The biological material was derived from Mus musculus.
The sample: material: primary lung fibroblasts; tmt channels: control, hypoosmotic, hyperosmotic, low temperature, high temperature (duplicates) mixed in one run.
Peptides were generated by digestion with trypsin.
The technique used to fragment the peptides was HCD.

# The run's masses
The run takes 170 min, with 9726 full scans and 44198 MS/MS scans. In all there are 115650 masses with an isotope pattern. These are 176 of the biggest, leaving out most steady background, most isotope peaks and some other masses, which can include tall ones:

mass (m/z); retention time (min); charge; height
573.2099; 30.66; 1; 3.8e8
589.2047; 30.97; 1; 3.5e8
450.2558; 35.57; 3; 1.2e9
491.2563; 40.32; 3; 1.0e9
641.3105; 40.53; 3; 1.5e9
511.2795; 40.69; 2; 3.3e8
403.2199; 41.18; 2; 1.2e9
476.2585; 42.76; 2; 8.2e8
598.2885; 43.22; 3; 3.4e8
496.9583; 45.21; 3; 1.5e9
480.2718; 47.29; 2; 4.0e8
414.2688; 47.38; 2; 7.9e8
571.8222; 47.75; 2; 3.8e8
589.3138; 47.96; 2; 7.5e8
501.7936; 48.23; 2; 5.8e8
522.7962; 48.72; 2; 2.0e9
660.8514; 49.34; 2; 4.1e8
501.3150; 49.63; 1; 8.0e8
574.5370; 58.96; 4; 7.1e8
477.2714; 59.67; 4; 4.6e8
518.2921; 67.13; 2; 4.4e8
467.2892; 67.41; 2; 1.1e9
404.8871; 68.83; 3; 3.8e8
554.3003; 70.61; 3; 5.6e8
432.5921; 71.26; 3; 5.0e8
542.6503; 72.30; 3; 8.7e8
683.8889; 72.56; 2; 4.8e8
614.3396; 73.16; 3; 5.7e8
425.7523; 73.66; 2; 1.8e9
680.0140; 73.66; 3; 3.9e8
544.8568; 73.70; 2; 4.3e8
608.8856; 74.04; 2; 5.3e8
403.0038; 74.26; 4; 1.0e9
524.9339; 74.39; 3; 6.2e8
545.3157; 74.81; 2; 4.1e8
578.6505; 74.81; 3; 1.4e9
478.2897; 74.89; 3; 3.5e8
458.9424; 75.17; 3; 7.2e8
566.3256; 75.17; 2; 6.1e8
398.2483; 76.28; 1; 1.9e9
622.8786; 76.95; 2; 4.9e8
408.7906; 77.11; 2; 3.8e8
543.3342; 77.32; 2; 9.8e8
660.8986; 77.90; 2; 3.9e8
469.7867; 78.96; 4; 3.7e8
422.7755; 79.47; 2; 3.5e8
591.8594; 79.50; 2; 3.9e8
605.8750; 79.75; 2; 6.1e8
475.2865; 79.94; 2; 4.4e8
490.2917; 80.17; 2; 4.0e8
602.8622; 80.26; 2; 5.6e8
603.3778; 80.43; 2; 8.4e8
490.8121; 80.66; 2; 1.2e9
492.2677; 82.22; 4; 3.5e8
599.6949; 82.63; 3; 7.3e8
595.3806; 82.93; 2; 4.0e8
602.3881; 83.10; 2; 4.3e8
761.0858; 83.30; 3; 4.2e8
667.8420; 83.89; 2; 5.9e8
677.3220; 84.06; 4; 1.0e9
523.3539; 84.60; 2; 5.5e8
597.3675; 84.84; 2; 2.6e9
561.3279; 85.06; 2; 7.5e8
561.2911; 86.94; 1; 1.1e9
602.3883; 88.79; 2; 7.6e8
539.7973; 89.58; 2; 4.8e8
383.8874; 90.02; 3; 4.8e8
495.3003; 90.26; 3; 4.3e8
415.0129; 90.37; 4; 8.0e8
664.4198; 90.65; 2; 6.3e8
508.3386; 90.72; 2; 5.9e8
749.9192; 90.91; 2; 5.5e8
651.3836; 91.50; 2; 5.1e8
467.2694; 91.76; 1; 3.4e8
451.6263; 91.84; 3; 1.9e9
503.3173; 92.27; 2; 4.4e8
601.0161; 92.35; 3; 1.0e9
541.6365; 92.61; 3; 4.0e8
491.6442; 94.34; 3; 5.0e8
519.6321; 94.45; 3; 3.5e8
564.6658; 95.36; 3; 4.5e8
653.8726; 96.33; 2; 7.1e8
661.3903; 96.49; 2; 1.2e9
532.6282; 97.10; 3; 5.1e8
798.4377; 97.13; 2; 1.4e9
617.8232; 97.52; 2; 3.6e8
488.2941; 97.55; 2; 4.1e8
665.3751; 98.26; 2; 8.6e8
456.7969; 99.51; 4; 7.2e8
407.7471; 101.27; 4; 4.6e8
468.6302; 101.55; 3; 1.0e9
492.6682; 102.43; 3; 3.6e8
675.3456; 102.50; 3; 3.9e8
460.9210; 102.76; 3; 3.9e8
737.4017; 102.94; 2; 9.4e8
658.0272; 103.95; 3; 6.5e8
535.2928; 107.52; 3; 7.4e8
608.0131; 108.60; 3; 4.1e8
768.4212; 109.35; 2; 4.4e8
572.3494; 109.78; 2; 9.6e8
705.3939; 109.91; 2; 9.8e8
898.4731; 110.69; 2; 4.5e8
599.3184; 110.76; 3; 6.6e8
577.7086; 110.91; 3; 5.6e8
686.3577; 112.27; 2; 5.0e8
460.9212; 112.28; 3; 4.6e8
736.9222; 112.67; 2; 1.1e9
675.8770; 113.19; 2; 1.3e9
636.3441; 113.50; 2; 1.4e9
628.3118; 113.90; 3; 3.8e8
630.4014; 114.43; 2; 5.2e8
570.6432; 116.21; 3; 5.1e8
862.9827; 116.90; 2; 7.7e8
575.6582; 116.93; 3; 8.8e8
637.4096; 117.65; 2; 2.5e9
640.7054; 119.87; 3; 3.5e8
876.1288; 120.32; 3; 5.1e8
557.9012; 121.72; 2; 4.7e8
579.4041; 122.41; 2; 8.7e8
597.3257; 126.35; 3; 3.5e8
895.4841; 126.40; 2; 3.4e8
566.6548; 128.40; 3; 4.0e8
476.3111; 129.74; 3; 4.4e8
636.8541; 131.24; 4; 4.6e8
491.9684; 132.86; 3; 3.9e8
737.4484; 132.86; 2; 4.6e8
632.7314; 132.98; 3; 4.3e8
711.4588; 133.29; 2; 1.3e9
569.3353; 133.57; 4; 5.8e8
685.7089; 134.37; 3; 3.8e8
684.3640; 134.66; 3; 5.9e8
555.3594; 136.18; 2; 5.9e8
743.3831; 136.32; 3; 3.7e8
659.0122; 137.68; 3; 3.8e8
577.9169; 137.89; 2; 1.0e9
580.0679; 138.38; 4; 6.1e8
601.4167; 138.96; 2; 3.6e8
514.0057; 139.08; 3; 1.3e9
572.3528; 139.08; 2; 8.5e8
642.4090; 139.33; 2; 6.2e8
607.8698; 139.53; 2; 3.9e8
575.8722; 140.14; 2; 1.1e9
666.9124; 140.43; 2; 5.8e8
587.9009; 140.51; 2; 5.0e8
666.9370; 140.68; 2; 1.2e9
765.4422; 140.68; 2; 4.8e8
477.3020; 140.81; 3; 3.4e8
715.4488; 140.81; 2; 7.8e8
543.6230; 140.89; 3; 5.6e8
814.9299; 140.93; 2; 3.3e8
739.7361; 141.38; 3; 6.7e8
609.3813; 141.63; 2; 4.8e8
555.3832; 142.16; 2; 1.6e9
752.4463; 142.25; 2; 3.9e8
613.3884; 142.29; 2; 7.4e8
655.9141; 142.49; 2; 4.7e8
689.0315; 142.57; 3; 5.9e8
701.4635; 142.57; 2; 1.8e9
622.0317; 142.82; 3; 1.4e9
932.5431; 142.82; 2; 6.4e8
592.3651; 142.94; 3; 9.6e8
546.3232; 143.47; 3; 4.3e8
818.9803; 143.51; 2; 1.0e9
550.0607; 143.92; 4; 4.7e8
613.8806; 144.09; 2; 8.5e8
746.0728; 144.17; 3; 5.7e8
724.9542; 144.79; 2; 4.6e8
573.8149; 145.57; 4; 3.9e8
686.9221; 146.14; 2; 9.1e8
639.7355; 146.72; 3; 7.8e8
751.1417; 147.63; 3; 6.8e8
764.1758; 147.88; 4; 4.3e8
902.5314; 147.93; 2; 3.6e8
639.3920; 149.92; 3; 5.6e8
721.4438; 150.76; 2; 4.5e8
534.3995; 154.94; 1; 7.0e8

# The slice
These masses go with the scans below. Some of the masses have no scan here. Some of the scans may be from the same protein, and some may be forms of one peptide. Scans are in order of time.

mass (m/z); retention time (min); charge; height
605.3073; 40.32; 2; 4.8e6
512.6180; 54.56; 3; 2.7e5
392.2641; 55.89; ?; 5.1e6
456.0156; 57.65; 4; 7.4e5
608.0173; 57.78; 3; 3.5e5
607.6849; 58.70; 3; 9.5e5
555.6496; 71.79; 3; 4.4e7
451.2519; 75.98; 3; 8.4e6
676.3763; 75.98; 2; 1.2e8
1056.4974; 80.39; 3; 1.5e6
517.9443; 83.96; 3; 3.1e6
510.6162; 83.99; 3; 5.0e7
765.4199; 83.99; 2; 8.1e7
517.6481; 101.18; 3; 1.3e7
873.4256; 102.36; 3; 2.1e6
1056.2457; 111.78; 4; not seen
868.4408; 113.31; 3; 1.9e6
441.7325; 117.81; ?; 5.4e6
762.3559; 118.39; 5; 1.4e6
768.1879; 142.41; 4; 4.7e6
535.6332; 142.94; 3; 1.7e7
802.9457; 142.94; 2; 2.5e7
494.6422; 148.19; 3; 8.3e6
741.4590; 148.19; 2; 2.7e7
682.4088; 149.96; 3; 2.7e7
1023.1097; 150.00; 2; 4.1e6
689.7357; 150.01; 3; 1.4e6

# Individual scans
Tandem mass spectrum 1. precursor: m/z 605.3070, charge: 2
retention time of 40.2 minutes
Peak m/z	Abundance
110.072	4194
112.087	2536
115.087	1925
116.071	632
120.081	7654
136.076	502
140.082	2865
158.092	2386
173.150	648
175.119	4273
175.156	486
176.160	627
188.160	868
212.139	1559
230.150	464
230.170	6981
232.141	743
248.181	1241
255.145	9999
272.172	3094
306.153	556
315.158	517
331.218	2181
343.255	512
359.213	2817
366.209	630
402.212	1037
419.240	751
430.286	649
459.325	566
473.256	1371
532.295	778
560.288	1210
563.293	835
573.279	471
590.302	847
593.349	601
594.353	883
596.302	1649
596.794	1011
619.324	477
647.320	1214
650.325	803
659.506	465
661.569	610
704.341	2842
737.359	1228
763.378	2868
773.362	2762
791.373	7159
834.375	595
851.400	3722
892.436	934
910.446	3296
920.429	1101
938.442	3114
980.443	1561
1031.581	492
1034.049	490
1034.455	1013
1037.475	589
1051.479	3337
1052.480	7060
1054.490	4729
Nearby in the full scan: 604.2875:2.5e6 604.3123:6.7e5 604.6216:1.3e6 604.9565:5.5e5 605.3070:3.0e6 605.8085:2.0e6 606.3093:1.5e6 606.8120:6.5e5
What each peak is: 175.119 is y1 +R, 272.172 is y2 +P, 419.240 is y3 +F, 563.293 is y5 +GS, 650.325 is y6 +S, 737.359 is y7 +S, 851.400 is y8 +N, 359.213 is b1 +(+229.16)-E, 473.256 is b2 +N, 560.288 is b3 +S, 647.320 is b4 +S, 704.341 is b5 +G, 791.373 is b6 +S, 938.442 is b7 +F, 158.092 is y1-NH3, 255.145 is y2-NH3, 402.212 is y3-NH3, 834.375 is y8-NH3, 773.362 is b6-H2O, 920.429 is b7-H2O, 331.218 is a1, 532.295 is a3, 619.324 is a4, 763.378 is a6, 910.446 is a7, 596.302 is prec-H2O^2, 596.794 is prec-NH3^2, 112.087 is R-NH3 immonium, 120.081 is F immonium, 230.170 is intact tag
Top hit: (+229.16)-ENSSGSFPR
How sure: almost certain

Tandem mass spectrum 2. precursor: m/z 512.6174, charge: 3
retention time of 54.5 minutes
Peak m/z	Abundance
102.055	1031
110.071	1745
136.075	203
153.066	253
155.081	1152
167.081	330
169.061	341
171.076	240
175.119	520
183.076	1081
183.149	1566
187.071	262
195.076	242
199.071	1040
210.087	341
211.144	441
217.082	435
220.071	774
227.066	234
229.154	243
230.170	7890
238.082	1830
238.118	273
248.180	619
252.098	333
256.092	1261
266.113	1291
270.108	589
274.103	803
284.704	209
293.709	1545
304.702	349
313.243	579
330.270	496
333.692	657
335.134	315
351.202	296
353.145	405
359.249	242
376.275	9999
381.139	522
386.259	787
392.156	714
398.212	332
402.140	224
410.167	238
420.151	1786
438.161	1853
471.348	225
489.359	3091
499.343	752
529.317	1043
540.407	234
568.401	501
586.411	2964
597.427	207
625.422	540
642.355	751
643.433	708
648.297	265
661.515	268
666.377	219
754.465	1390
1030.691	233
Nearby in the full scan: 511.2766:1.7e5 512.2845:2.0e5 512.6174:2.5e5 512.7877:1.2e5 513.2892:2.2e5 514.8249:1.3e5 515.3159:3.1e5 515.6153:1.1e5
What each peak is: 175.119 is y1 +R, 642.355 is y5, 529.317 is b3 +(+229.16)-VAE, 666.377 is b4 +H, 333.692 is b4^2, 398.212 is b5^2 +E, 102.055 is E immonium, 110.071 is H immonium, 230.170 is intact tag
Top hit: (+229.16)-VAEHEVPLQER
How sure: highly likely

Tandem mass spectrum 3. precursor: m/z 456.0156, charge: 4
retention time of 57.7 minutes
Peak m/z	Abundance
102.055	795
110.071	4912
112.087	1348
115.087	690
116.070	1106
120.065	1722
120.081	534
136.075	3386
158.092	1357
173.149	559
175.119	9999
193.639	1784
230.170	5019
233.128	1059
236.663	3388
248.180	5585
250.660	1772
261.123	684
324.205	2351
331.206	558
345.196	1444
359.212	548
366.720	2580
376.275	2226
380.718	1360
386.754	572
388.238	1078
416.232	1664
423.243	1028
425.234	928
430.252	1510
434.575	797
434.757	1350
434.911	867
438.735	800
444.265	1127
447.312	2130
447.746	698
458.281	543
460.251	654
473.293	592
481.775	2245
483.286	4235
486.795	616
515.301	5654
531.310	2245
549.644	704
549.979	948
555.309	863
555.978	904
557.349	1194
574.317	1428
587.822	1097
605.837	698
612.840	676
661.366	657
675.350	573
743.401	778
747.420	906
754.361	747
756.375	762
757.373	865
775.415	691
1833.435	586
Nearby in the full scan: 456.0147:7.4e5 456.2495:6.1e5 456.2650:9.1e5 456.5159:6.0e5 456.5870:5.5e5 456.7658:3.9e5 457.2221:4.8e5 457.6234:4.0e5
What each peak is: 175.119 is y1 +R, 324.205 is y3^2 +K(+229.16)D, 425.234 is y5^2 +SD, 481.775 is y6^2 +L, 531.310 is y7^2 +V, 612.840 is y8^2 +Y, 661.366 is y9^2 +P, 193.639 is b1^2 +(+229.16)-R, 250.660 is b2^2 +N, 380.718 is b4^2 +PY, 430.252 is b5^2 +V, 486.795 is b6^2 +L, 587.822 is b8^2 +SD, 549.644 is b10^3 +K(+229.16)D, 158.092 is y1-NH3, 416.232 is y5-H2O^2, 483.286 is b2-NH3, 743.401 is b4-NH3, 675.350 is int SDK(+229.16)D, 112.087 is R-NH3 immonium, 136.075 is Y immonium, 230.170 is intact tag, 549.979 is b10^3 iso1
Top hit: (+229.16)-RNPYVLSDK(+229.16)DR
How sure: almost certain

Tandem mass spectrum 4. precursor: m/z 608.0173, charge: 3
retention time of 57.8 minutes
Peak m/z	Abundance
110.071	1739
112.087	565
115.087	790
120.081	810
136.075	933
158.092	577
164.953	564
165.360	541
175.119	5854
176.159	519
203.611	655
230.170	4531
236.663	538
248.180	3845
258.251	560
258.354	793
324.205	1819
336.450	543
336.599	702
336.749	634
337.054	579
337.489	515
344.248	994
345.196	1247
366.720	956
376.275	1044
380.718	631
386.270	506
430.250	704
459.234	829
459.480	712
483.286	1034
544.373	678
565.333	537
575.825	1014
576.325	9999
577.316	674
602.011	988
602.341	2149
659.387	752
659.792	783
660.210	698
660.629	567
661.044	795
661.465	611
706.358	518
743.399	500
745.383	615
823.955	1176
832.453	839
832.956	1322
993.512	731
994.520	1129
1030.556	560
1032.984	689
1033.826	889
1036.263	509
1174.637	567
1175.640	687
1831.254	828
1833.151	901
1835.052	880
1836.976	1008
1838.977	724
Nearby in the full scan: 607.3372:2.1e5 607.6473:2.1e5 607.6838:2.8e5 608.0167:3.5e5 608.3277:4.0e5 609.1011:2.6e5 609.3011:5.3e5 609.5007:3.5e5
What each peak is: 175.119 is y1 +R, 324.205 is y3^2 +K(+229.16)D, 386.270 is b1 +(+229.16)-R, 380.718 is b4^2 +NPY, 430.250 is b5^2 +V, 1174.637 is b8 +LSD, 158.092 is y1-NH3, 483.286 is b2-NH3, 743.399 is b4-NH3, 602.011 is prec-NH3^3, 112.087 is R-NH3 immonium, 136.075 is Y immonium, 230.170 is intact tag, 602.341 is prec-NH3^3 iso1, 1175.640 is b8 iso1
Top hit: (+229.16)-RNPYVLSDK(+229.16)DR as its M+1 isotope
How sure: almost certain

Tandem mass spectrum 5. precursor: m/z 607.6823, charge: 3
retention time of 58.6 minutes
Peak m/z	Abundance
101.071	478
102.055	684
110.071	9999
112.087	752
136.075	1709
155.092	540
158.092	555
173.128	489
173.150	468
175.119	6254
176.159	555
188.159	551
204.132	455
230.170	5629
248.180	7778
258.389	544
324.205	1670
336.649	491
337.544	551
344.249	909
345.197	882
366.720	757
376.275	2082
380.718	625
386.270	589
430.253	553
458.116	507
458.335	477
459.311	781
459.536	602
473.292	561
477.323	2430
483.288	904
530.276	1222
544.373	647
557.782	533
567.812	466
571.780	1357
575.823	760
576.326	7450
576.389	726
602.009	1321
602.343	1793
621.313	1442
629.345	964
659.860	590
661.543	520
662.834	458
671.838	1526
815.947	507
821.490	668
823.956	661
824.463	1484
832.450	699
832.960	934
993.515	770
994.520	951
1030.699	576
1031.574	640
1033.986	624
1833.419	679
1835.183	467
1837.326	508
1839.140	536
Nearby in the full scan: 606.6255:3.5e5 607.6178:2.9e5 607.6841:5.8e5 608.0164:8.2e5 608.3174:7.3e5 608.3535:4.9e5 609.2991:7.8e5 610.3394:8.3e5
The same neutral mass as scan 3, in a different charge state. The peaks in common include that scan's b4^2, b5^2, y1 and y3^2.
What each peak is: 175.119 is y1 +R, 324.205 is y3^2 +K(+229.16)D, 386.270 is b1 +(+229.16)-R, 380.718 is b4^2 +NPY, 430.253 is b5^2 +V, 158.092 is y1-NH3, 483.288 is b2-NH3, 602.009 is prec-NH3^3, 112.087 is R-NH3 immonium, 136.075 is Y immonium, 230.170 is intact tag, 602.343 is prec-NH3^3 iso1
Top hit: (+229.16)-RNPYVLSDK(+229.16)DR
How sure: almost certain

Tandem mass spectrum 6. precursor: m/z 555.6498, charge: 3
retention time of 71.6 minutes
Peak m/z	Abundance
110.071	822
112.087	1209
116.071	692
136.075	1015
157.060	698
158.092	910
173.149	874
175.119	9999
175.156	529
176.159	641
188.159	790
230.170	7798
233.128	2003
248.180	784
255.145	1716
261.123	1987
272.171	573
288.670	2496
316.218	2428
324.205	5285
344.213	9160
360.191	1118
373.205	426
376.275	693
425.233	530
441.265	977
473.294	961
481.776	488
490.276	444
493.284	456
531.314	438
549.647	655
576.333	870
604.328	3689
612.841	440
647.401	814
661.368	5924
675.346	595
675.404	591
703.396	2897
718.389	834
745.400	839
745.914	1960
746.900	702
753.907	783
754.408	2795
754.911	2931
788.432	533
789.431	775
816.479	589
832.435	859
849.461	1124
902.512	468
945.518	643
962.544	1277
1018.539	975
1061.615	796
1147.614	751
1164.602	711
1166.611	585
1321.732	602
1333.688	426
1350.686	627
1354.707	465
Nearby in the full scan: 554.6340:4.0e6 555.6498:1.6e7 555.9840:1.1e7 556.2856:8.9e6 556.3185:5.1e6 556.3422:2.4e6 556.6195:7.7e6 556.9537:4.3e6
Against scan 3, the neutral mass is about 156.11 Da lighter. Shared peaks include scan 3's y1, y3^2, y5^2, y6^2, y7^2, y8^2 and y9^2.
What each peak is: 175.119 is y1 +R, 647.401 is y3 +K(+229.16)D, 324.205 is y3^2, 849.461 is y5 +SD, 425.233 is y5^2, 962.544 is y6 +L, 481.776 is y6^2, 1061.615 is y7 +V, 531.314 is y7^2, 612.841 is y8^2 +Y, 1321.732 is y9 +P, 661.368 is y9^2, 344.213 is b1 +(+229.16)-N, 441.265 is b2 +P, 604.328 is b3 +Y, 703.396 is b4 +V, 816.479 is b5 +L, 1018.539 is b7 +SD, 745.914 is b9^2 +K(+229.16)D, 158.092 is y1-NH3, 745.400 is y4-NH3, 373.205 is y4-NH3^2, 832.435 is y5-NH3, 945.518 is y6-NH3, 316.218 is a1, 576.333 is a3, 675.404 is a4, 549.647 is prec-H2O^3, 233.128 is int PY-CO, 261.123 is int PY, 360.191 is int PYV, 473.294 is int DK(+229.16), 675.346 is int SDK(+229.16)D, 112.087 is R-NH3 immonium, 136.075 is Y immonium, 230.170 is intact tag
Top hit: (+229.16)-NPYVLSDK(+229.16)DR
How sure: almost certain

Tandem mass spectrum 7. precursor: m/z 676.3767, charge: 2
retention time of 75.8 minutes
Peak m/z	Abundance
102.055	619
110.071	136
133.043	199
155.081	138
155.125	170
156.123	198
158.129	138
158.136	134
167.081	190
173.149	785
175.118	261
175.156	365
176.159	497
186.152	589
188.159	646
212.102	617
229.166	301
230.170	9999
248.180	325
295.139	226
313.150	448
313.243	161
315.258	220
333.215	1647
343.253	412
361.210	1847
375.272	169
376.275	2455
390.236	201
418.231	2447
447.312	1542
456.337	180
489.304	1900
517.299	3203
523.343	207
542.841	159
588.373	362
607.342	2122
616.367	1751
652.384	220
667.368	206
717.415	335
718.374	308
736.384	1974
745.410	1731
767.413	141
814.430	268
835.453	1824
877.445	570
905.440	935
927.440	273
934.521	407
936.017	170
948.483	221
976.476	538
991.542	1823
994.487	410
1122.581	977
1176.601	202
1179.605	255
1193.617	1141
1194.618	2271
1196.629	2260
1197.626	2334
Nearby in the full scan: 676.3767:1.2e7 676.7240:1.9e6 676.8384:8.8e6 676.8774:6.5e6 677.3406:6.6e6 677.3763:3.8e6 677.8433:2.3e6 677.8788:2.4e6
What each peak is: 376.275 is y1 +K(+229.16), 447.312 is y2 +A, 607.342 is y3 +C(+57.02), 736.384 is y4 +E, 835.453 is y5 +V, 934.521 is y6 +V, 991.542 is y7 +G, 361.210 is b1 +(+229.16)-M, 418.231 is b2 +G, 517.299 is b3 +V, 616.367 is b4 +V, 745.410 is b5 +E, 905.440 is b6 +C(+57.02), 976.476 is b7 +A, 718.374 is y4-H2O, 333.215 is a1, 390.236 is a2, 489.304 is a3, 588.373 is a4, 717.415 is a5, 877.445 is a6, 948.483 is a7, 667.368 is prec-H2O^2, 102.055 is E immonium, 133.043 is C(cam) immonium, 230.170 is intact tag
Top hit: (+229.16)-MGVVEC(+57.02)AK(+229.16)
How sure: almost certain

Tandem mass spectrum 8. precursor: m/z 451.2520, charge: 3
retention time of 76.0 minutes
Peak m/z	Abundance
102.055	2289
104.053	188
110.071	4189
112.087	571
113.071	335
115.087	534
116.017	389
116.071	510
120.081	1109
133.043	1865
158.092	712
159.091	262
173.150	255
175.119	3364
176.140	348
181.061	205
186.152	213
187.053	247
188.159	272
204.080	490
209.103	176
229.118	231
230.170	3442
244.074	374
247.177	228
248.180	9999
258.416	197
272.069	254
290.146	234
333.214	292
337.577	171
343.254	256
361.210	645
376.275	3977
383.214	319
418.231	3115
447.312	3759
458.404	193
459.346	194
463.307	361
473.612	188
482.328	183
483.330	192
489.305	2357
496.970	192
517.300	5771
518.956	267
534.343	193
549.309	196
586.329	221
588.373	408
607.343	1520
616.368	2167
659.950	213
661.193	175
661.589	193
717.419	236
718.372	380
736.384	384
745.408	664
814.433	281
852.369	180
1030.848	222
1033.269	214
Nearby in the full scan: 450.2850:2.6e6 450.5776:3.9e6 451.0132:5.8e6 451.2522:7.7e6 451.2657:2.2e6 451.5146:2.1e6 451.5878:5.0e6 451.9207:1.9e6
Same neutral mass as scan 7, in a different charge state and at about the same time. Shared peaks include scan 7's b2, b3, b4, b5, y1, y2, y3 and y4.
What each peak is: 376.275 is y1 +K(+229.16), 447.312 is y2 +A, 607.343 is y3 +C(+57.02), 736.384 is y4 +E, 361.210 is b1 +(+229.16)-M, 418.231 is b2 +G, 517.300 is b3 +V, 616.368 is b4 +V, 745.408 is b5 +E, 718.372 is y4-H2O, 333.214 is a1, 489.305 is a3, 588.373 is a4, 717.419 is a5, 102.055 is E immonium, 104.053 is M immonium, 133.043 is C(cam) immonium, 230.170 is intact tag
Top hit: (+229.16)-MGVVEC(+57.02)AK(+229.16)
How sure: almost certain

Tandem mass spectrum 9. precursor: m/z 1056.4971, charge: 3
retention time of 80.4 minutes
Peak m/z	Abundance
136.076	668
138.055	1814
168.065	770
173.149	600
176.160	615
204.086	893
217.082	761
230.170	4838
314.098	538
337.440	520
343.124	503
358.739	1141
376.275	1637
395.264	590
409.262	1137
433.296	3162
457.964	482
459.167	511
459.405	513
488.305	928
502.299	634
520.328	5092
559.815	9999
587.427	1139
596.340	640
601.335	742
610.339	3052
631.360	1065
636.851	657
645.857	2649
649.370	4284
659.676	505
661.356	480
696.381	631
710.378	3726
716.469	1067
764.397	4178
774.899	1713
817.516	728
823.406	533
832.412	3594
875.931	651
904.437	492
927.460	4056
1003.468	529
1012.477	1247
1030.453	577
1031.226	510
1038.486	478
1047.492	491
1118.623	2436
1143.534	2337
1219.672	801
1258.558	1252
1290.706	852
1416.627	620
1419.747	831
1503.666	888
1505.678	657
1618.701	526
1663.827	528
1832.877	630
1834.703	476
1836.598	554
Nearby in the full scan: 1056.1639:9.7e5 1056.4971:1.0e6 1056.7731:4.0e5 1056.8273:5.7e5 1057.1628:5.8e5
What each peak is: 376.275 is y1 +K(+229.16), 433.296 is y2 +G, 520.328 is y3 +S, 649.370 is y4 +E, 764.397 is y5 +D, 927.460 is y6 +Y, 1143.534 is y8 +SE, 1258.558 is y9 +D, 1416.627 is y11 +GT, 1503.666 is y12 +S, 1618.701 is y13 +D, 587.427 is b1 +(+229.16)-K(+229.16), 716.469 is b2 +E, 358.739 is b2^2, 817.516 is b3 +T, 409.262 is b3^2, 502.299 is b4^2 +W, 1118.623 is b5 +D, 559.815 is b5^2, 1219.672 is b6 +T, 610.339 is b6^2, 1290.706 is b7 +A, 645.857 is b7^2, 1419.747 is b8 +E, 710.378 is b8^2, 774.899 is b9^2 +E, 1663.827 is b10 +D, 832.412 is b10^2, 875.931 is b11^2 +S, 904.437 is b12^2 +G, 1012.477 is b14^2 +TD, 631.360 is y4-H2O, 1038.486 is y7-H2O, 601.335 is b6-H2O^2, 636.851 is b7-H2O^2, 823.406 is b10-H2O^2, 1003.468 is b14-H2O^2, 217.082 is int DT, 136.076 is Y immonium, 230.170 is intact tag
Top hit: (+229.16)-K(+229.16)ETWDTAEEDSGTDSEYDESGK(+229.16) as its M+1 isotope
How sure: almost certain

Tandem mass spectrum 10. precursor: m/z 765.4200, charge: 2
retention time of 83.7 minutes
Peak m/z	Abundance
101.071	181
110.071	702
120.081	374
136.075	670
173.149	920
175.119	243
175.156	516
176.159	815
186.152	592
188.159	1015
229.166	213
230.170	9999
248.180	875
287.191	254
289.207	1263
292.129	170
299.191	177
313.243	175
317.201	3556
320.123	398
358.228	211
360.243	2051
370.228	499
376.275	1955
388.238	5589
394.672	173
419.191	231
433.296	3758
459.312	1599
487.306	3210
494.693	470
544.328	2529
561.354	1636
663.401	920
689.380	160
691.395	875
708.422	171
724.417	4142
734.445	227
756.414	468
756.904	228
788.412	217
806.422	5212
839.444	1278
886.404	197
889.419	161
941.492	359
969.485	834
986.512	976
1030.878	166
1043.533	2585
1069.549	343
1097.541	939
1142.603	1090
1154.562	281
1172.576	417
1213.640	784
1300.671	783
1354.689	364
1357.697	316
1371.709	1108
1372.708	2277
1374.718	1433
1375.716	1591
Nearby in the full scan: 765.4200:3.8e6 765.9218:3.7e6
What each peak is: 376.275 is y1 +K(+229.16), 433.296 is y2 +G, 561.354 is y3 +Q, 724.417 is y4 +Y, 839.444 is y5 +D, 986.512 is y6 +F, 1043.533 is y7 +G, 1142.603 is y8 +V, 1213.640 is y9 +A, 317.201 is b1 +(+229.16)-S, 388.238 is b2 +A, 487.306 is b3 +V, 544.328 is b4 +G, 691.395 is b5 +F, 806.422 is b6 +D, 969.485 is b7 +Y, 1097.541 is b8 +Q, 1154.562 is b9 +G, 370.228 is b2-H2O, 788.412 is b6-H2O, 289.207 is a1, 360.243 is a2, 459.312 is a3, 663.401 is a5, 941.492 is a7, 1069.549 is a8, 756.414 is prec-H2O^2, 756.904 is prec-NH3^2, 292.129 is int YQ, 320.123 is int GFD, 419.191 is int VGFD, 101.071 is Q immonium, 120.081 is F immonium, 136.075 is Y immonium, 230.170 is intact tag
Top hit: (+229.16)-SAVGFDYQGK(+229.16)
How sure: almost certain

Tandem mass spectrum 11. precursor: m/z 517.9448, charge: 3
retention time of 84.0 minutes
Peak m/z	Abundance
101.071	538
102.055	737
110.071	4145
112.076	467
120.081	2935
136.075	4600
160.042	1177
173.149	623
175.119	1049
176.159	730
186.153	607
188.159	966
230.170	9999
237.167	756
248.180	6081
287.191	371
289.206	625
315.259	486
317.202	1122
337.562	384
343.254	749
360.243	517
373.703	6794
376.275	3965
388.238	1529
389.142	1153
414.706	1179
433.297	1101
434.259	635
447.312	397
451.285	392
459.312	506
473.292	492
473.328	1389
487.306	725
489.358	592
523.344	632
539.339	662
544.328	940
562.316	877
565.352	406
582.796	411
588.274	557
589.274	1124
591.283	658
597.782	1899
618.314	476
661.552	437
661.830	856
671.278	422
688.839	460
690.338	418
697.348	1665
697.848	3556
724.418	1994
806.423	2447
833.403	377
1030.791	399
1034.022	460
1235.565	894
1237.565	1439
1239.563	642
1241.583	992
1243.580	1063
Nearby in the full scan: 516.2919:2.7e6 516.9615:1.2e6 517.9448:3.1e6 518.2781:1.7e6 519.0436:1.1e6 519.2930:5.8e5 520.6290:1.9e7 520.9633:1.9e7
Compared with scan 10, this peptide measures about 21.99 Da heavier. Recurring here: that scan's b1, b2, b3, b4, y1, y2 and y4.
What each peak is: 376.275 is y1 +K(+229.16), 433.297 is y2 +G, 724.418 is y4 +YQ, 582.796 is y8^2, 618.314 is y9^2 +A, 317.202 is b1 +(+229.16)-S, 388.238 is b2 +A, 487.306 is b3 +V, 544.328 is b4 +G, 289.206 is a1, 360.243 is a2, 459.312 is a3, 101.071 is Q immonium, 120.081 is F immonium, 136.075 is Y immonium, 230.170 is intact tag
Top hit: (+229.16)-SAVGFDYQGK(+229.16) plus a sodium ion in place of a proton (+21.982 Da), site not determined
How sure: highly likely

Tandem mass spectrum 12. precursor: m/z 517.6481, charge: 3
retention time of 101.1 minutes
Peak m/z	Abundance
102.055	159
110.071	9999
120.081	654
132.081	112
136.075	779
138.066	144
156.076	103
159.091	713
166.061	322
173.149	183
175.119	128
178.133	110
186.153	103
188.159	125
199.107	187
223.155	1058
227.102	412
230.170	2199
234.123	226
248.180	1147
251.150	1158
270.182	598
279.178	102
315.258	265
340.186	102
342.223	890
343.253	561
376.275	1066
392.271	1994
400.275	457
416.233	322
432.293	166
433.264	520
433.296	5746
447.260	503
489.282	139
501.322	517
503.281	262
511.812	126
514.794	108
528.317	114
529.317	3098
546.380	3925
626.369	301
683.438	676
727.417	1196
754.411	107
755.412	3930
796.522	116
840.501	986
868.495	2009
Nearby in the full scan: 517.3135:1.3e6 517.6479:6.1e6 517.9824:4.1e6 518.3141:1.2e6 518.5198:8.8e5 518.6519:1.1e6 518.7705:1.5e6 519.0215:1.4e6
What each peak is: 376.275 is y1 +K(+229.16), 433.296 is y2 +G, 546.380 is y3 +L, 683.438 is y4 +H, 342.223 is y4^2, 796.522 is y5 +L, 511.812 is y7^2 +PE, 343.253 is b1 +(+229.16)-L, 400.275 is b2 +G, 529.317 is b3 +E, 626.369 is b4 +P, 755.412 is b5 +E, 868.495 is b6 +L, 503.281 is b7^2 +H, 315.258 is a1, 501.322 is a3, 727.417 is a5, 840.501 is a6, 199.107 is int EP-CO, 223.155 is int LH-CO, 227.102 is int EP, 251.150 is int LH, 340.186 is int PEL, 102.055 is E immonium, 110.071 is H immonium, 230.170 is intact tag
Top hit: (+229.16)-LGEPELHLGK(+229.16)
How sure: almost certain

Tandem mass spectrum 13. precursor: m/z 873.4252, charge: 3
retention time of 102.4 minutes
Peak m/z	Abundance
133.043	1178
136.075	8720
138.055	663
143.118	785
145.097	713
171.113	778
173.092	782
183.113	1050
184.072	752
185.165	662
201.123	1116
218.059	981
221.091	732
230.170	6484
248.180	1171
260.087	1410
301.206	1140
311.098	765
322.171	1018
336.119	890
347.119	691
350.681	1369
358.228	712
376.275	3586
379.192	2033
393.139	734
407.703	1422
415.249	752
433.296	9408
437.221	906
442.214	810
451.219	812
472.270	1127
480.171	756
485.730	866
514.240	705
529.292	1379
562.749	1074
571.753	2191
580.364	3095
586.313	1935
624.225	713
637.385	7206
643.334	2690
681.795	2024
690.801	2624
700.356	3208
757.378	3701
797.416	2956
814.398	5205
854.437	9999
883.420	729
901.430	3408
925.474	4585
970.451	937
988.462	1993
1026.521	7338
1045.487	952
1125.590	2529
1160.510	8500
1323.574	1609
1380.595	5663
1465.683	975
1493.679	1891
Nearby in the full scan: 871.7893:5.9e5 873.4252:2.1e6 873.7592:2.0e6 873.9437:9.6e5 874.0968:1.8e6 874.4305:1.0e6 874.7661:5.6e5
What each peak is: 376.275 is y1 +K(+229.16), 433.296 is y2 +G, 580.364 is y3 +F, 637.385 is y4 +G, 797.416 is y5 +C(+57.02), 854.437 is y6 +G, 925.474 is y7 +A, 1026.521 is y8 +T, 1125.590 is y9 +V, 301.206 is b1 +(+229.16)-A, 358.228 is b2 +G, 415.249 is b3 +G, 472.270 is b4 +G, 529.292 is b5 +G, 586.313 is b6 +G, 643.334 is b7 +G, 700.356 is b8 +G, 757.378 is b9 +G, 814.398 is b10 +G, 901.430 is b11 +S, 988.462 is b12 +S, 1045.487 is b13 +G, 1160.510 is b14 +D, 1323.574 is b15 +Y, 1380.595 is b16 +G, 1493.679 is b17 +L, 883.420 is b11-H2O, 970.451 is b12-H2O, 1465.683 is a17, 143.118 is int GL-CO, 145.097 is int TA-CO, 171.113 is int GL, 173.092 is int TA, 183.113 is int VT-H2O, 201.123 is int VT, 218.059 is int GC(+57.02), 221.091 is int YG, 260.087 is int SGD, 336.119 is int GDY, 347.119 is int SSGD, 393.139 is int GDYG, 133.043 is C(cam) immonium, 136.075 is Y immonium, 230.170 is intact tag
Top hit: (+229.16)-AGGGGGGGGGSSGDYGLVTAGC(+57.02)GFGK(+229.16)
How sure: almost certain

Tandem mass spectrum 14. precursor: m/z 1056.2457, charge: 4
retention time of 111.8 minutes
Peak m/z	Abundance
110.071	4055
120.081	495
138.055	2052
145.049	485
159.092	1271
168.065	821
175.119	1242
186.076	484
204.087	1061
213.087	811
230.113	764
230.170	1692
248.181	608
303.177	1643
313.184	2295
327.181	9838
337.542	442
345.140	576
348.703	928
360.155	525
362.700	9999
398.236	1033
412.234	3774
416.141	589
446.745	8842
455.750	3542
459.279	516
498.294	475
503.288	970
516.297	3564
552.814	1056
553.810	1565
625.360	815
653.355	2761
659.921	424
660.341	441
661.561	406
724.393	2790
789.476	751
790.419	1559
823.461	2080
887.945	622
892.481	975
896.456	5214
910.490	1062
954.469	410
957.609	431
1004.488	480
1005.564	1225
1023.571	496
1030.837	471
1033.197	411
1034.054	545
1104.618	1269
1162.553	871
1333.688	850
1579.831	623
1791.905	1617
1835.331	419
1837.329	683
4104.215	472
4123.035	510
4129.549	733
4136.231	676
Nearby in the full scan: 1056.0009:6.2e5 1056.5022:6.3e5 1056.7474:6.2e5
What each peak is: 175.119 is y1 +R, 303.177 is y2 +Q, 789.476 is y4 +K(+229.16)E, 1104.618 is y7 +VSE, 552.814 is y7^2, 1333.688 is y9 +ND, 1579.831 is y11 +FV, 790.419 is y11^2, 1791.905 is y13 +PD, 896.456 is y13^2, 1004.488 is y15^2 +TD, 459.279 is b3 +(+229.16)-ASA, 516.297 is b4 +G, 653.355 is b5 +H, 327.181 is b5^2, 724.393 is b6 +A, 362.700 is b6^2, 823.461 is b7 +V, 412.234 is b7^2, 910.490 is b8 +S, 455.750 is b8^2, 1023.571 is b9 +I, 887.945 is y13-NH3^2, 892.481 is b8-H2O, 446.745 is b8-H2O^2, 553.810 is b10-H2O^2, 625.360 is a5, 213.087 is int DP, 230.113 is int TQ, 345.140 is int TQD, 360.155 is int PDF, 416.141 is int QDDG, 110.071 is H immonium, 120.081 is F immonium, 159.092 is W immonium, 230.170 is intact tag
Top hit: (+229.16)-ASAGHAVSITQDDGGADDWETDPDFVNDVSEK(+229.16)EQR as its M+2 isotope
How sure: highly likely

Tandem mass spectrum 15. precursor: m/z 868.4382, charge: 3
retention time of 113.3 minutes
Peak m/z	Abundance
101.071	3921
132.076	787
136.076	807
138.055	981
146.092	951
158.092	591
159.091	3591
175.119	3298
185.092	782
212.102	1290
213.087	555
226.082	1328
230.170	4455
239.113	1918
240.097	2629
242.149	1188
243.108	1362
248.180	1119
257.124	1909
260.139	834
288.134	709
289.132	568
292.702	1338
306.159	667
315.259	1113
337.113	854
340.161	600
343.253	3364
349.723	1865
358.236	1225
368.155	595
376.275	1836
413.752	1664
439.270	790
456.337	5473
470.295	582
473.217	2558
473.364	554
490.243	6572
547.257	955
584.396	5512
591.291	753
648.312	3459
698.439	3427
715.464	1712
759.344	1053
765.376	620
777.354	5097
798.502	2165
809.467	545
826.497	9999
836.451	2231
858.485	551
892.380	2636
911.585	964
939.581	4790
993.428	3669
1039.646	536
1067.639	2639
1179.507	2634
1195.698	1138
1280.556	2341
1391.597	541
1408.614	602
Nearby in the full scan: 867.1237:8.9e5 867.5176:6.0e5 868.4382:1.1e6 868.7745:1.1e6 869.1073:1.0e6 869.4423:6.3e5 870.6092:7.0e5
What each peak is: 175.119 is y1 +R, 306.159 is y2 +M, 490.243 is y4 +PS, 591.291 is y5 +T, 648.312 is y6 +G, 777.354 is y7 +E, 892.380 is y8 +D, 993.428 is y9 +T, 1179.507 is y10 +W, 1280.556 is y11 +T, 1408.614 is y12 +Q, 343.253 is b1 +(+229.16)-L, 456.337 is b2 +L, 584.396 is b3 +Q, 698.439 is b4 +N, 826.497 is b5 +Q, 939.581 is b6 +I, 1067.639 is b7 +Q, 1195.698 is b8 +Q, 158.092 is y1-NH3, 289.132 is y2-NH3, 473.217 is y4-NH3, 759.344 is y7-H2O, 1391.597 is y12-NH3, 809.467 is b5-NH3, 315.259 is a1, 798.502 is a5, 911.585 is a6, 1039.646 is a7, 185.092 is int PS, 242.149 is int LQ, 243.108 is int QN, 257.124 is int QQ, 260.139 is int TW-CO, 288.134 is int TW, 101.071 is Q immonium, 159.091 is W immonium, 230.170 is intact tag
Top hit: (+229.16)-LLQNQIQQQTWTDEGTPSMR
How sure: almost certain

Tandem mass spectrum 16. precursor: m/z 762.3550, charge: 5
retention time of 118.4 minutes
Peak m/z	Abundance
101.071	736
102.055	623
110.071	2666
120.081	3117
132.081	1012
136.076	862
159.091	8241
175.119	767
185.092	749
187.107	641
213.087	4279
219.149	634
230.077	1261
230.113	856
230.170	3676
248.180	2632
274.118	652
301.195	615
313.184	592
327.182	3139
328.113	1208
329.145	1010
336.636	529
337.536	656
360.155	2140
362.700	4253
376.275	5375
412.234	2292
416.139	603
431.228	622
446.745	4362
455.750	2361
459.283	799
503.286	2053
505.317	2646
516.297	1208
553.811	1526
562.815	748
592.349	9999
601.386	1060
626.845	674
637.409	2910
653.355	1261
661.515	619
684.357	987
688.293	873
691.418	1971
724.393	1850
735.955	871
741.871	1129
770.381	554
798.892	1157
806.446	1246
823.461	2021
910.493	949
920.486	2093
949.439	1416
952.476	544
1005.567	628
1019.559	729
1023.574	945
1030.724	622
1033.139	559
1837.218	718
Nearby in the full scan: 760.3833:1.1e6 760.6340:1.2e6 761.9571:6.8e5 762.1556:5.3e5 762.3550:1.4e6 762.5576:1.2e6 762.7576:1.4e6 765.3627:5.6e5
What each peak is: 376.275 is y1 +K(+229.16), 505.317 is y2 +E, 592.349 is y3 +S, 691.418 is y4 +V, 806.446 is y5 +D, 920.486 is y6 +N, 1019.559 is y7 +V, 516.297 is b4, 653.355 is b5 +H, 327.182 is b5^2, 724.393 is b6 +A, 362.700 is b6^2, 823.461 is b7 +V, 412.234 is b7^2, 910.493 is b8 +S, 455.750 is b8^2, 1023.574 is b9 +I, 562.815 is b10^2 +T, 626.845 is b11^2 +Q, 684.357 is b12^2 +D, 741.871 is b13^2 +D, 770.381 is b14^2 +G, 798.892 is b15^2 +G, 949.439 is b18^2 +ADD, 446.745 is b8-H2O^2, 1005.567 is b9-H2O, 503.286 is b9-H2O^2, 553.811 is b10-H2O^2, 185.092 is int DP-CO, 187.107 is int VS, 213.087 is int DP, 230.077 is int ND, 230.113 is int TQ, 328.113 is int DPD, 329.145 is int VND, 360.155 is int PDF, 416.139 is int QDDG, 688.293 is int PDFVND, 101.071 is Q immonium, 102.055 is E immonium, 110.071 is H immonium, 120.081 is F immonium, 159.091 is W immonium, 230.170 is intact tag
Top hit: (+229.16)-ASAGHAVSITQDDGGADDWETDPDFVNDVSEK(+229.16) as its M+1 isotope
How sure: almost certain

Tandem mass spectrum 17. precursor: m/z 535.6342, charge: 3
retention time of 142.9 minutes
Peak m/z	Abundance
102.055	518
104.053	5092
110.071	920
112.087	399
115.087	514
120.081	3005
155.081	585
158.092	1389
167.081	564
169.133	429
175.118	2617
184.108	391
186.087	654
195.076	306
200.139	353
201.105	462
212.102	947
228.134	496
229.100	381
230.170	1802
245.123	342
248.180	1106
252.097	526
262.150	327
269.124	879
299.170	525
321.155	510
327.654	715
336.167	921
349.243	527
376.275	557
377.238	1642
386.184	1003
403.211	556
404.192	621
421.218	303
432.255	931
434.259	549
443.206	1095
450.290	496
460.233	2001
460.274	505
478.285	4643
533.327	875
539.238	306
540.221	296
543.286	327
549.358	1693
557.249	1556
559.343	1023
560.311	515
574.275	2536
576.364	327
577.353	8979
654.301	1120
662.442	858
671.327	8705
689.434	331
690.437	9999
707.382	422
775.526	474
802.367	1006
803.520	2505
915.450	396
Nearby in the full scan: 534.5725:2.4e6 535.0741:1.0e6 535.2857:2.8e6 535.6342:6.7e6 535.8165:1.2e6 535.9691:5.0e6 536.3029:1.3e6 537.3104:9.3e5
What each peak is: 175.118 is y1 +R, 403.211 is y3 +PM, 460.233 is y4 +G, 574.275 is y5 +N, 671.327 is y6 +P, 336.167 is y6^2, 802.367 is y7 +M, 915.450 is y8 +L, 377.238 is b1 +(+229.16)-F, 478.285 is b2 +T, 577.353 is b3 +V, 690.437 is b4 +L, 803.520 is b5 +L, 158.092 is y1-NH3, 386.184 is y3-NH3, 443.206 is y4-NH3, 557.249 is y5-NH3, 654.301 is y6-NH3, 327.654 is y6-NH3^2, 460.274 is b2-H2O, 559.343 is b3-H2O, 349.243 is a1, 450.290 is a2, 549.358 is a3, 662.442 is a4, 775.526 is a5, 155.081 is int GP, 184.108 is int PN-CO, 201.105 is int MP-CO, 212.102 is int PN, 229.100 is int MP, 269.124 is int PNG, 104.053 is M immonium, 112.087 is R-NH3 immonium, 120.081 is F immonium, 230.170 is intact tag
Top hit: (+229.16)-FTVLLMPNGPMR
How sure: almost certain

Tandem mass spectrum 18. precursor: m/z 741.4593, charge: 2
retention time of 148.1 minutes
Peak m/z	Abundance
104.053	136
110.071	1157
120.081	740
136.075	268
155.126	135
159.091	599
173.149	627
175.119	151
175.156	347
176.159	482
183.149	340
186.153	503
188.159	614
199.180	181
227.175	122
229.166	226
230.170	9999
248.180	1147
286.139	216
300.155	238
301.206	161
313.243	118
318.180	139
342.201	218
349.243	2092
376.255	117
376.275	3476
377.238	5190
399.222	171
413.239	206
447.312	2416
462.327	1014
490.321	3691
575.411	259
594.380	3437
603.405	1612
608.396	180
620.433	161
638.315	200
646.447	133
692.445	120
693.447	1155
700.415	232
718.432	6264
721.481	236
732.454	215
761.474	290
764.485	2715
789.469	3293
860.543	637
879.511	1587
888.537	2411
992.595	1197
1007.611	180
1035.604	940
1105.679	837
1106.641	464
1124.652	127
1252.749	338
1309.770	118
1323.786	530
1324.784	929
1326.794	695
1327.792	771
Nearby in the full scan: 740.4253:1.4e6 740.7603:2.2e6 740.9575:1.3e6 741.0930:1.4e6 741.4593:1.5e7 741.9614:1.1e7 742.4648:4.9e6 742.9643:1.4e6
What each peak is: 376.275 is y1 +K(+229.16), 447.312 is y2 +A, 594.380 is y3 +F, 693.447 is y4 +V, 764.485 is y5 +A, 879.511 is y6 +D, 992.595 is y7 +L, 1105.679 is y8 +L, 377.238 is b1 +(+229.16)-F, 490.321 is b2 +L, 603.405 is b3 +L, 718.432 is b4 +D, 789.469 is b5 +A, 888.537 is b6 +V, 1035.604 is b7 +F, 1106.641 is b8 +A, 700.415 is b4-H2O, 349.243 is a1, 462.327 is a2, 575.411 is a3, 761.474 is a5, 860.543 is a6, 1007.611 is a7, 732.454 is prec-H2O^2, 199.180 is int LL-CO, 227.175 is int LL, 286.139 is int DAV, 300.155 is int LDA, 318.180 is int AVF, 342.201 is int LLD, 399.222 is int LDAV, 413.239 is int LLDA, 120.081 is F immonium, 230.170 is intact tag
Top hit: (+229.16)-FLLDAVFAK(+229.16)
How sure: almost certain

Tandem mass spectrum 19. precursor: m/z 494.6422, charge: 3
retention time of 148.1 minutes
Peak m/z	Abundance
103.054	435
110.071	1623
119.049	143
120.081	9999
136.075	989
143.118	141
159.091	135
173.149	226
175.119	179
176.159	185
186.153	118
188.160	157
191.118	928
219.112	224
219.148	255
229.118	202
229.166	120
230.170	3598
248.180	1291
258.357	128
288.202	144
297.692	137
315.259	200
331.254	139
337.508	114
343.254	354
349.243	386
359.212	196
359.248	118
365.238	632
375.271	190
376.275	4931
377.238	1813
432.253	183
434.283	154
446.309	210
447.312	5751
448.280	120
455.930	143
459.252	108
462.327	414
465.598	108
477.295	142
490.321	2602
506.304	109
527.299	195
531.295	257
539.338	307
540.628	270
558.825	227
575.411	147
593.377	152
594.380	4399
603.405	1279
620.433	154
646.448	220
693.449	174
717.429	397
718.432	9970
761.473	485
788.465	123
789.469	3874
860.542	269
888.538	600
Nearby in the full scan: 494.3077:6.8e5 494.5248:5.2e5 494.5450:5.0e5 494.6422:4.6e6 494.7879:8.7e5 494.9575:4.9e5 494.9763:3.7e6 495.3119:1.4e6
The same neutral mass as scan 18, in a different charge state and at about the same time. Shared peaks include that scan's b3, b4, b5, b6, y1, y2, y3 and y4.
What each peak is: 376.275 is y1 +K(+229.16), 447.312 is y2 +A, 594.380 is y3 +F, 297.692 is y3^2, 693.449 is y4 +V, 377.238 is b1 +(+229.16)-F, 490.321 is b2 +L, 603.405 is b3 +L, 718.432 is b4 +D, 789.469 is b5 +A, 888.538 is b6 +V, 359.248 is y1-NH3, 349.243 is a1, 462.327 is a2, 575.411 is a3, 761.473 is a5, 860.542 is a6, 191.118 is int FA-CO, 219.112 is int FA, 229.118 is int LD, 120.081 is F immonium, 230.170 is intact tag
Top hit: (+229.16)-FLLDAVFAK(+229.16)
How sure: almost certain

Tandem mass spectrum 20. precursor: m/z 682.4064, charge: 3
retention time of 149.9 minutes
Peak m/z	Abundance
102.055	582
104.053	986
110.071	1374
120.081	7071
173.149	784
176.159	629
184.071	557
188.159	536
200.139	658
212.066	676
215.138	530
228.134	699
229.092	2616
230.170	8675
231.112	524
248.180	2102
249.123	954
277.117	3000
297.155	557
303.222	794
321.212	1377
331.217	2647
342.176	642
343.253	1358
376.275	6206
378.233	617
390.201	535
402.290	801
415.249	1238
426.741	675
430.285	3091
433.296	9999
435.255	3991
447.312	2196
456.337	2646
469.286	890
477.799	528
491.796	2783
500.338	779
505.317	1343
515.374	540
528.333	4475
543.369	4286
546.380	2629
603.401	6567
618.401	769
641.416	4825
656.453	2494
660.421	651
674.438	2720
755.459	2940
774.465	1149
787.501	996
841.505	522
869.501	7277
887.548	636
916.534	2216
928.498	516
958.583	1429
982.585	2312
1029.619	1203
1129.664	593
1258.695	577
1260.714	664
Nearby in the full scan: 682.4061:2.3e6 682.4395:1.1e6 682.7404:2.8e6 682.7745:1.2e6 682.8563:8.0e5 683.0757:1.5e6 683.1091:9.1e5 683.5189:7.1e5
What each peak is: 376.275 is y1 +K(+229.16), 433.296 is y2 +G, 546.380 is y3 +L, 603.401 is y4 +G, 674.438 is y5 +A, 415.249 is b2 +(+229.16)-AN, 528.333 is b3 +L, 641.416 is b4 +I, 755.459 is b5 +N, 869.501 is b6 +N, 982.585 is b7 +I, 1258.695 is b9 +FE, 500.338 is a3, 841.505 is a6, 200.139 is int NL-CO, 228.134 is int NL, 229.092 is int NN, 249.123 is int FE-CO, 277.117 is int FE, 342.176 is int INN, 390.201 is int IFE, 102.055 is E immonium, 120.081 is F immonium, 230.170 is intact tag
Top hit: (+229.16)-ANLINNIFELAGLGK(+229.16)
How sure: almost certain

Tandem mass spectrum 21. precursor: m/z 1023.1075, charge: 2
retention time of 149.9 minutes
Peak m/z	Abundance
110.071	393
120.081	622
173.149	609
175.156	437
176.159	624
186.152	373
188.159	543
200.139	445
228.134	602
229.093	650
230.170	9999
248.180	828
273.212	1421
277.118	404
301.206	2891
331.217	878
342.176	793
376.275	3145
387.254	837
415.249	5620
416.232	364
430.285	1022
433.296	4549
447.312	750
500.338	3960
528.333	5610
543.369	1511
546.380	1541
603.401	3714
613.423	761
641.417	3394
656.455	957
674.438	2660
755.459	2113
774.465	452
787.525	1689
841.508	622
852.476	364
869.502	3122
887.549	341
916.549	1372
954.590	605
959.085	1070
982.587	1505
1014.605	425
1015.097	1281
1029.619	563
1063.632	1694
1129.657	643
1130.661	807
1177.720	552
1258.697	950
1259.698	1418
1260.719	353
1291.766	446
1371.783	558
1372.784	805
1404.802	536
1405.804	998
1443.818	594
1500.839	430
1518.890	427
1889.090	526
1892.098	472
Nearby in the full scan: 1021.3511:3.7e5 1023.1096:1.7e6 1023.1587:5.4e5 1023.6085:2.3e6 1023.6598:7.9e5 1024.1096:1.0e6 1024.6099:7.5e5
The same neutral mass as scan 20, in a different charge state and at about the same time. The peaks in common include that scan's b6, b7, b9, y1, y2, y3, y4 and y5.
What each peak is: 376.275 is y1 +K(+229.16), 433.296 is y2 +G, 546.380 is y3 +L, 603.401 is y4 +G, 674.438 is y5 +A, 787.525 is y6 +L, 1063.632 is y8 +FE, 1404.802 is y11 +NNI, 301.206 is b1 +(+229.16)-A, 415.249 is b2 +N, 528.333 is b3 +L, 641.417 is b4 +I, 755.459 is b5 +N, 869.502 is b6 +N, 982.587 is b7 +I, 1129.657 is b8 +F, 1258.697 is b9 +E, 1371.783 is b10 +L, 852.476 is b6-NH3, 273.212 is a1, 387.254 is a2, 500.338 is a3, 613.423 is a4, 841.508 is a6, 954.590 is a7, 1014.605 is prec-NH3^2, 200.139 is int NL-CO, 228.134 is int NL, 229.093 is int NN, 277.118 is int FE, 342.176 is int INN, 120.081 is F immonium, 230.170 is intact tag, 1130.661 is b8 iso1, 1259.698 is b9 iso1, 1372.784 is b10 iso1
Top hit: (+229.16)-ANLINNIFELAGLGK(+229.16)
How sure: almost certain

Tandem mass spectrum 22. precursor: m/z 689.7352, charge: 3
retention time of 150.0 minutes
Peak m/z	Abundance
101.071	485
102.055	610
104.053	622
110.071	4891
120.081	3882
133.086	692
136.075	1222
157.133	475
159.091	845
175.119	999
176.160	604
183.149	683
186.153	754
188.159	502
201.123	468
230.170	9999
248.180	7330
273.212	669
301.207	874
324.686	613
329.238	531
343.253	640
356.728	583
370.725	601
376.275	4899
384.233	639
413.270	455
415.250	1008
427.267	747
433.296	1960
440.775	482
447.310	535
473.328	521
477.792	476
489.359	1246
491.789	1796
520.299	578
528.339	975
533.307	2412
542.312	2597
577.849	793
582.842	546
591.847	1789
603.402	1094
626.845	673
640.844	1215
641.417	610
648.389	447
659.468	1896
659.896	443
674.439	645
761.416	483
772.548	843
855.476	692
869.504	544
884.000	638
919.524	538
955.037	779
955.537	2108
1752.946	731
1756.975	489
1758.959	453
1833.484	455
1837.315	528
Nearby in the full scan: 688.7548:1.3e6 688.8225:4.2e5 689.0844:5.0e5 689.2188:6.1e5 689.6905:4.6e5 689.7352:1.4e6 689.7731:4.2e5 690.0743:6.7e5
Relative to scan 21, this peptide measures about 21.98 Da heavier. Recurring here: that scan's b2, b3, b4, b6, y1, y2, y4 and y5.
What each peak is: 376.275 is y1 +K(+229.16), 433.296 is y2 +G, 603.402 is y4 +GL, 674.439 is y5 +A, 884.000 is y14^2, 301.207 is b1 +(+229.16)-A, 415.250 is b2 +N, 528.339 is b3 +L, 641.417 is b4 +I, 869.504 is b6 +NN, 273.212 is a1, 120.081 is F immonium, 230.170 is intact tag
Top hit: (+229.16)-ANLINNIFELAGLGK(+229.16), carrying a sodium ion in place of a proton (+21.982 Da) at an undetermined site
How sure: highly likely

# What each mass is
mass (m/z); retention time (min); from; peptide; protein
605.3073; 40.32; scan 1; (+229.16)-ENSSGSFPR; Relch (or a close relative)
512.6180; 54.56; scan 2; (+229.16)-VAEHEVPLQER; Relch
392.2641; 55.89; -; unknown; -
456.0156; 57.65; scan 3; (+229.16)-RNPYVLSDK(+229.16)DR; Lnpep
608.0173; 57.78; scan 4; (+229.16)-RNPYVLSDK(+229.16)DR as its M+1 isotope; Lnpep
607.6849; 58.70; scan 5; (+229.16)-RNPYVLSDK(+229.16)DR; Lnpep
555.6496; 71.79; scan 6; (+229.16)-NPYVLSDK(+229.16)DR; Lnpep
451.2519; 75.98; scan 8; (+229.16)-MGVVEC(+57.02)AK(+229.16); Pa2g4
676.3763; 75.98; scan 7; (+229.16)-MGVVEC(+57.02)AK(+229.16); Pa2g4
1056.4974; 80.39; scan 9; (+229.16)-K(+229.16)ETWDTAEEDSGTDSEYDESGK(+229.16) as its M+1 isotope; Usp47
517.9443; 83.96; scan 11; (+229.16)-SAVGFDYQGK(+229.16), carrying a sodium ion in place of a proton (+21.982 Da) at an undetermined site; Cttn
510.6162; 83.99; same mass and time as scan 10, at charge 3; (+229.16)-SAVGFDYQGK(+229.16); Cttn
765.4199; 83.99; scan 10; (+229.16)-SAVGFDYQGK(+229.16); Cttn
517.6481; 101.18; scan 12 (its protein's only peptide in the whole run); (+229.16)-LGEPELHLGK(+229.16); Ivl (rests on one peptide)
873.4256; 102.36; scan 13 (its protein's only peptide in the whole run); (+229.16)-AGGGGGGGGGSSGDYGLVTAGC(+57.02)GFGK(+229.16); Pptc7 (rests on one peptide)
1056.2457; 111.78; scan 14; (+229.16)-ASAGHAVSITQDDGGADDWETDPDFVNDVSEK(+229.16)EQR as its M+2 isotope; Cttn
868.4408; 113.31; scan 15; (+229.16)-LLQNQIQQQTWTDEGTPSMR; Lnpep
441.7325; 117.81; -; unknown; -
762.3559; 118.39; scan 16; (+229.16)-ASAGHAVSITQDDGGADDWETDPDFVNDVSEK(+229.16) as its M+1 isotope; Cttn
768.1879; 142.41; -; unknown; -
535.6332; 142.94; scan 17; (+229.16)-FTVLLMPNGPMR; Pa2g4
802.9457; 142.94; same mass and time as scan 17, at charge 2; (+229.16)-FTVLLMPNGPMR; Pa2g4
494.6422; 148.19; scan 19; (+229.16)-FLLDAVFAK(+229.16); Usp47
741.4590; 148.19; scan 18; (+229.16)-FLLDAVFAK(+229.16); Usp47
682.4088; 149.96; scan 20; (+229.16)-ANLINNIFELAGLGK(+229.16); Lnpep
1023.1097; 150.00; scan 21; (+229.16)-ANLINNIFELAGLGK(+229.16); Lnpep
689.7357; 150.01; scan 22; (+229.16)-ANLINNIFELAGLGK(+229.16), carrying a sodium ion in place of a proton (+21.982 Da) at an undetermined site; Lnpep

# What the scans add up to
- Scans 1 and 2: 2 peptides of Isoform 2 of RAB11-binding protein RELCH (Relch, Q148V7-2). These scans cover residues 204-214 and 427-435 of its 1192 residues. 1 of the peptides could also come from a close relative.
- Scans 3, 4, 5, 6, 15, 20, 21 and 22: 4 peptides of Leucyl-cystinyl aminopeptidase (Lnpep, Q8C129). These scans cover residues 718-743 and 798-817 of its 1025 residues.
- Scans 7, 8 and 17: 2 peptides of Proliferation-associated protein 2G4 (Pa2g4, P50580). These scans cover residues 291-298 and 321-332 of its 394 residues.
- Scans 9, 18 and 19: 2 peptides of Ubiquitin carboxyl-terminal hydrolase 47 (Usp47, Q8BY87). These scans cover residues 1004-1025 and 1141-1149 of its 1376 residues.
- Scans 10, 11, 14 and 16: 3 peptides of Src substrate cortactin (Cttn, Q60598). These scans cover residues 4-38 and 172-181 of its 546 residues.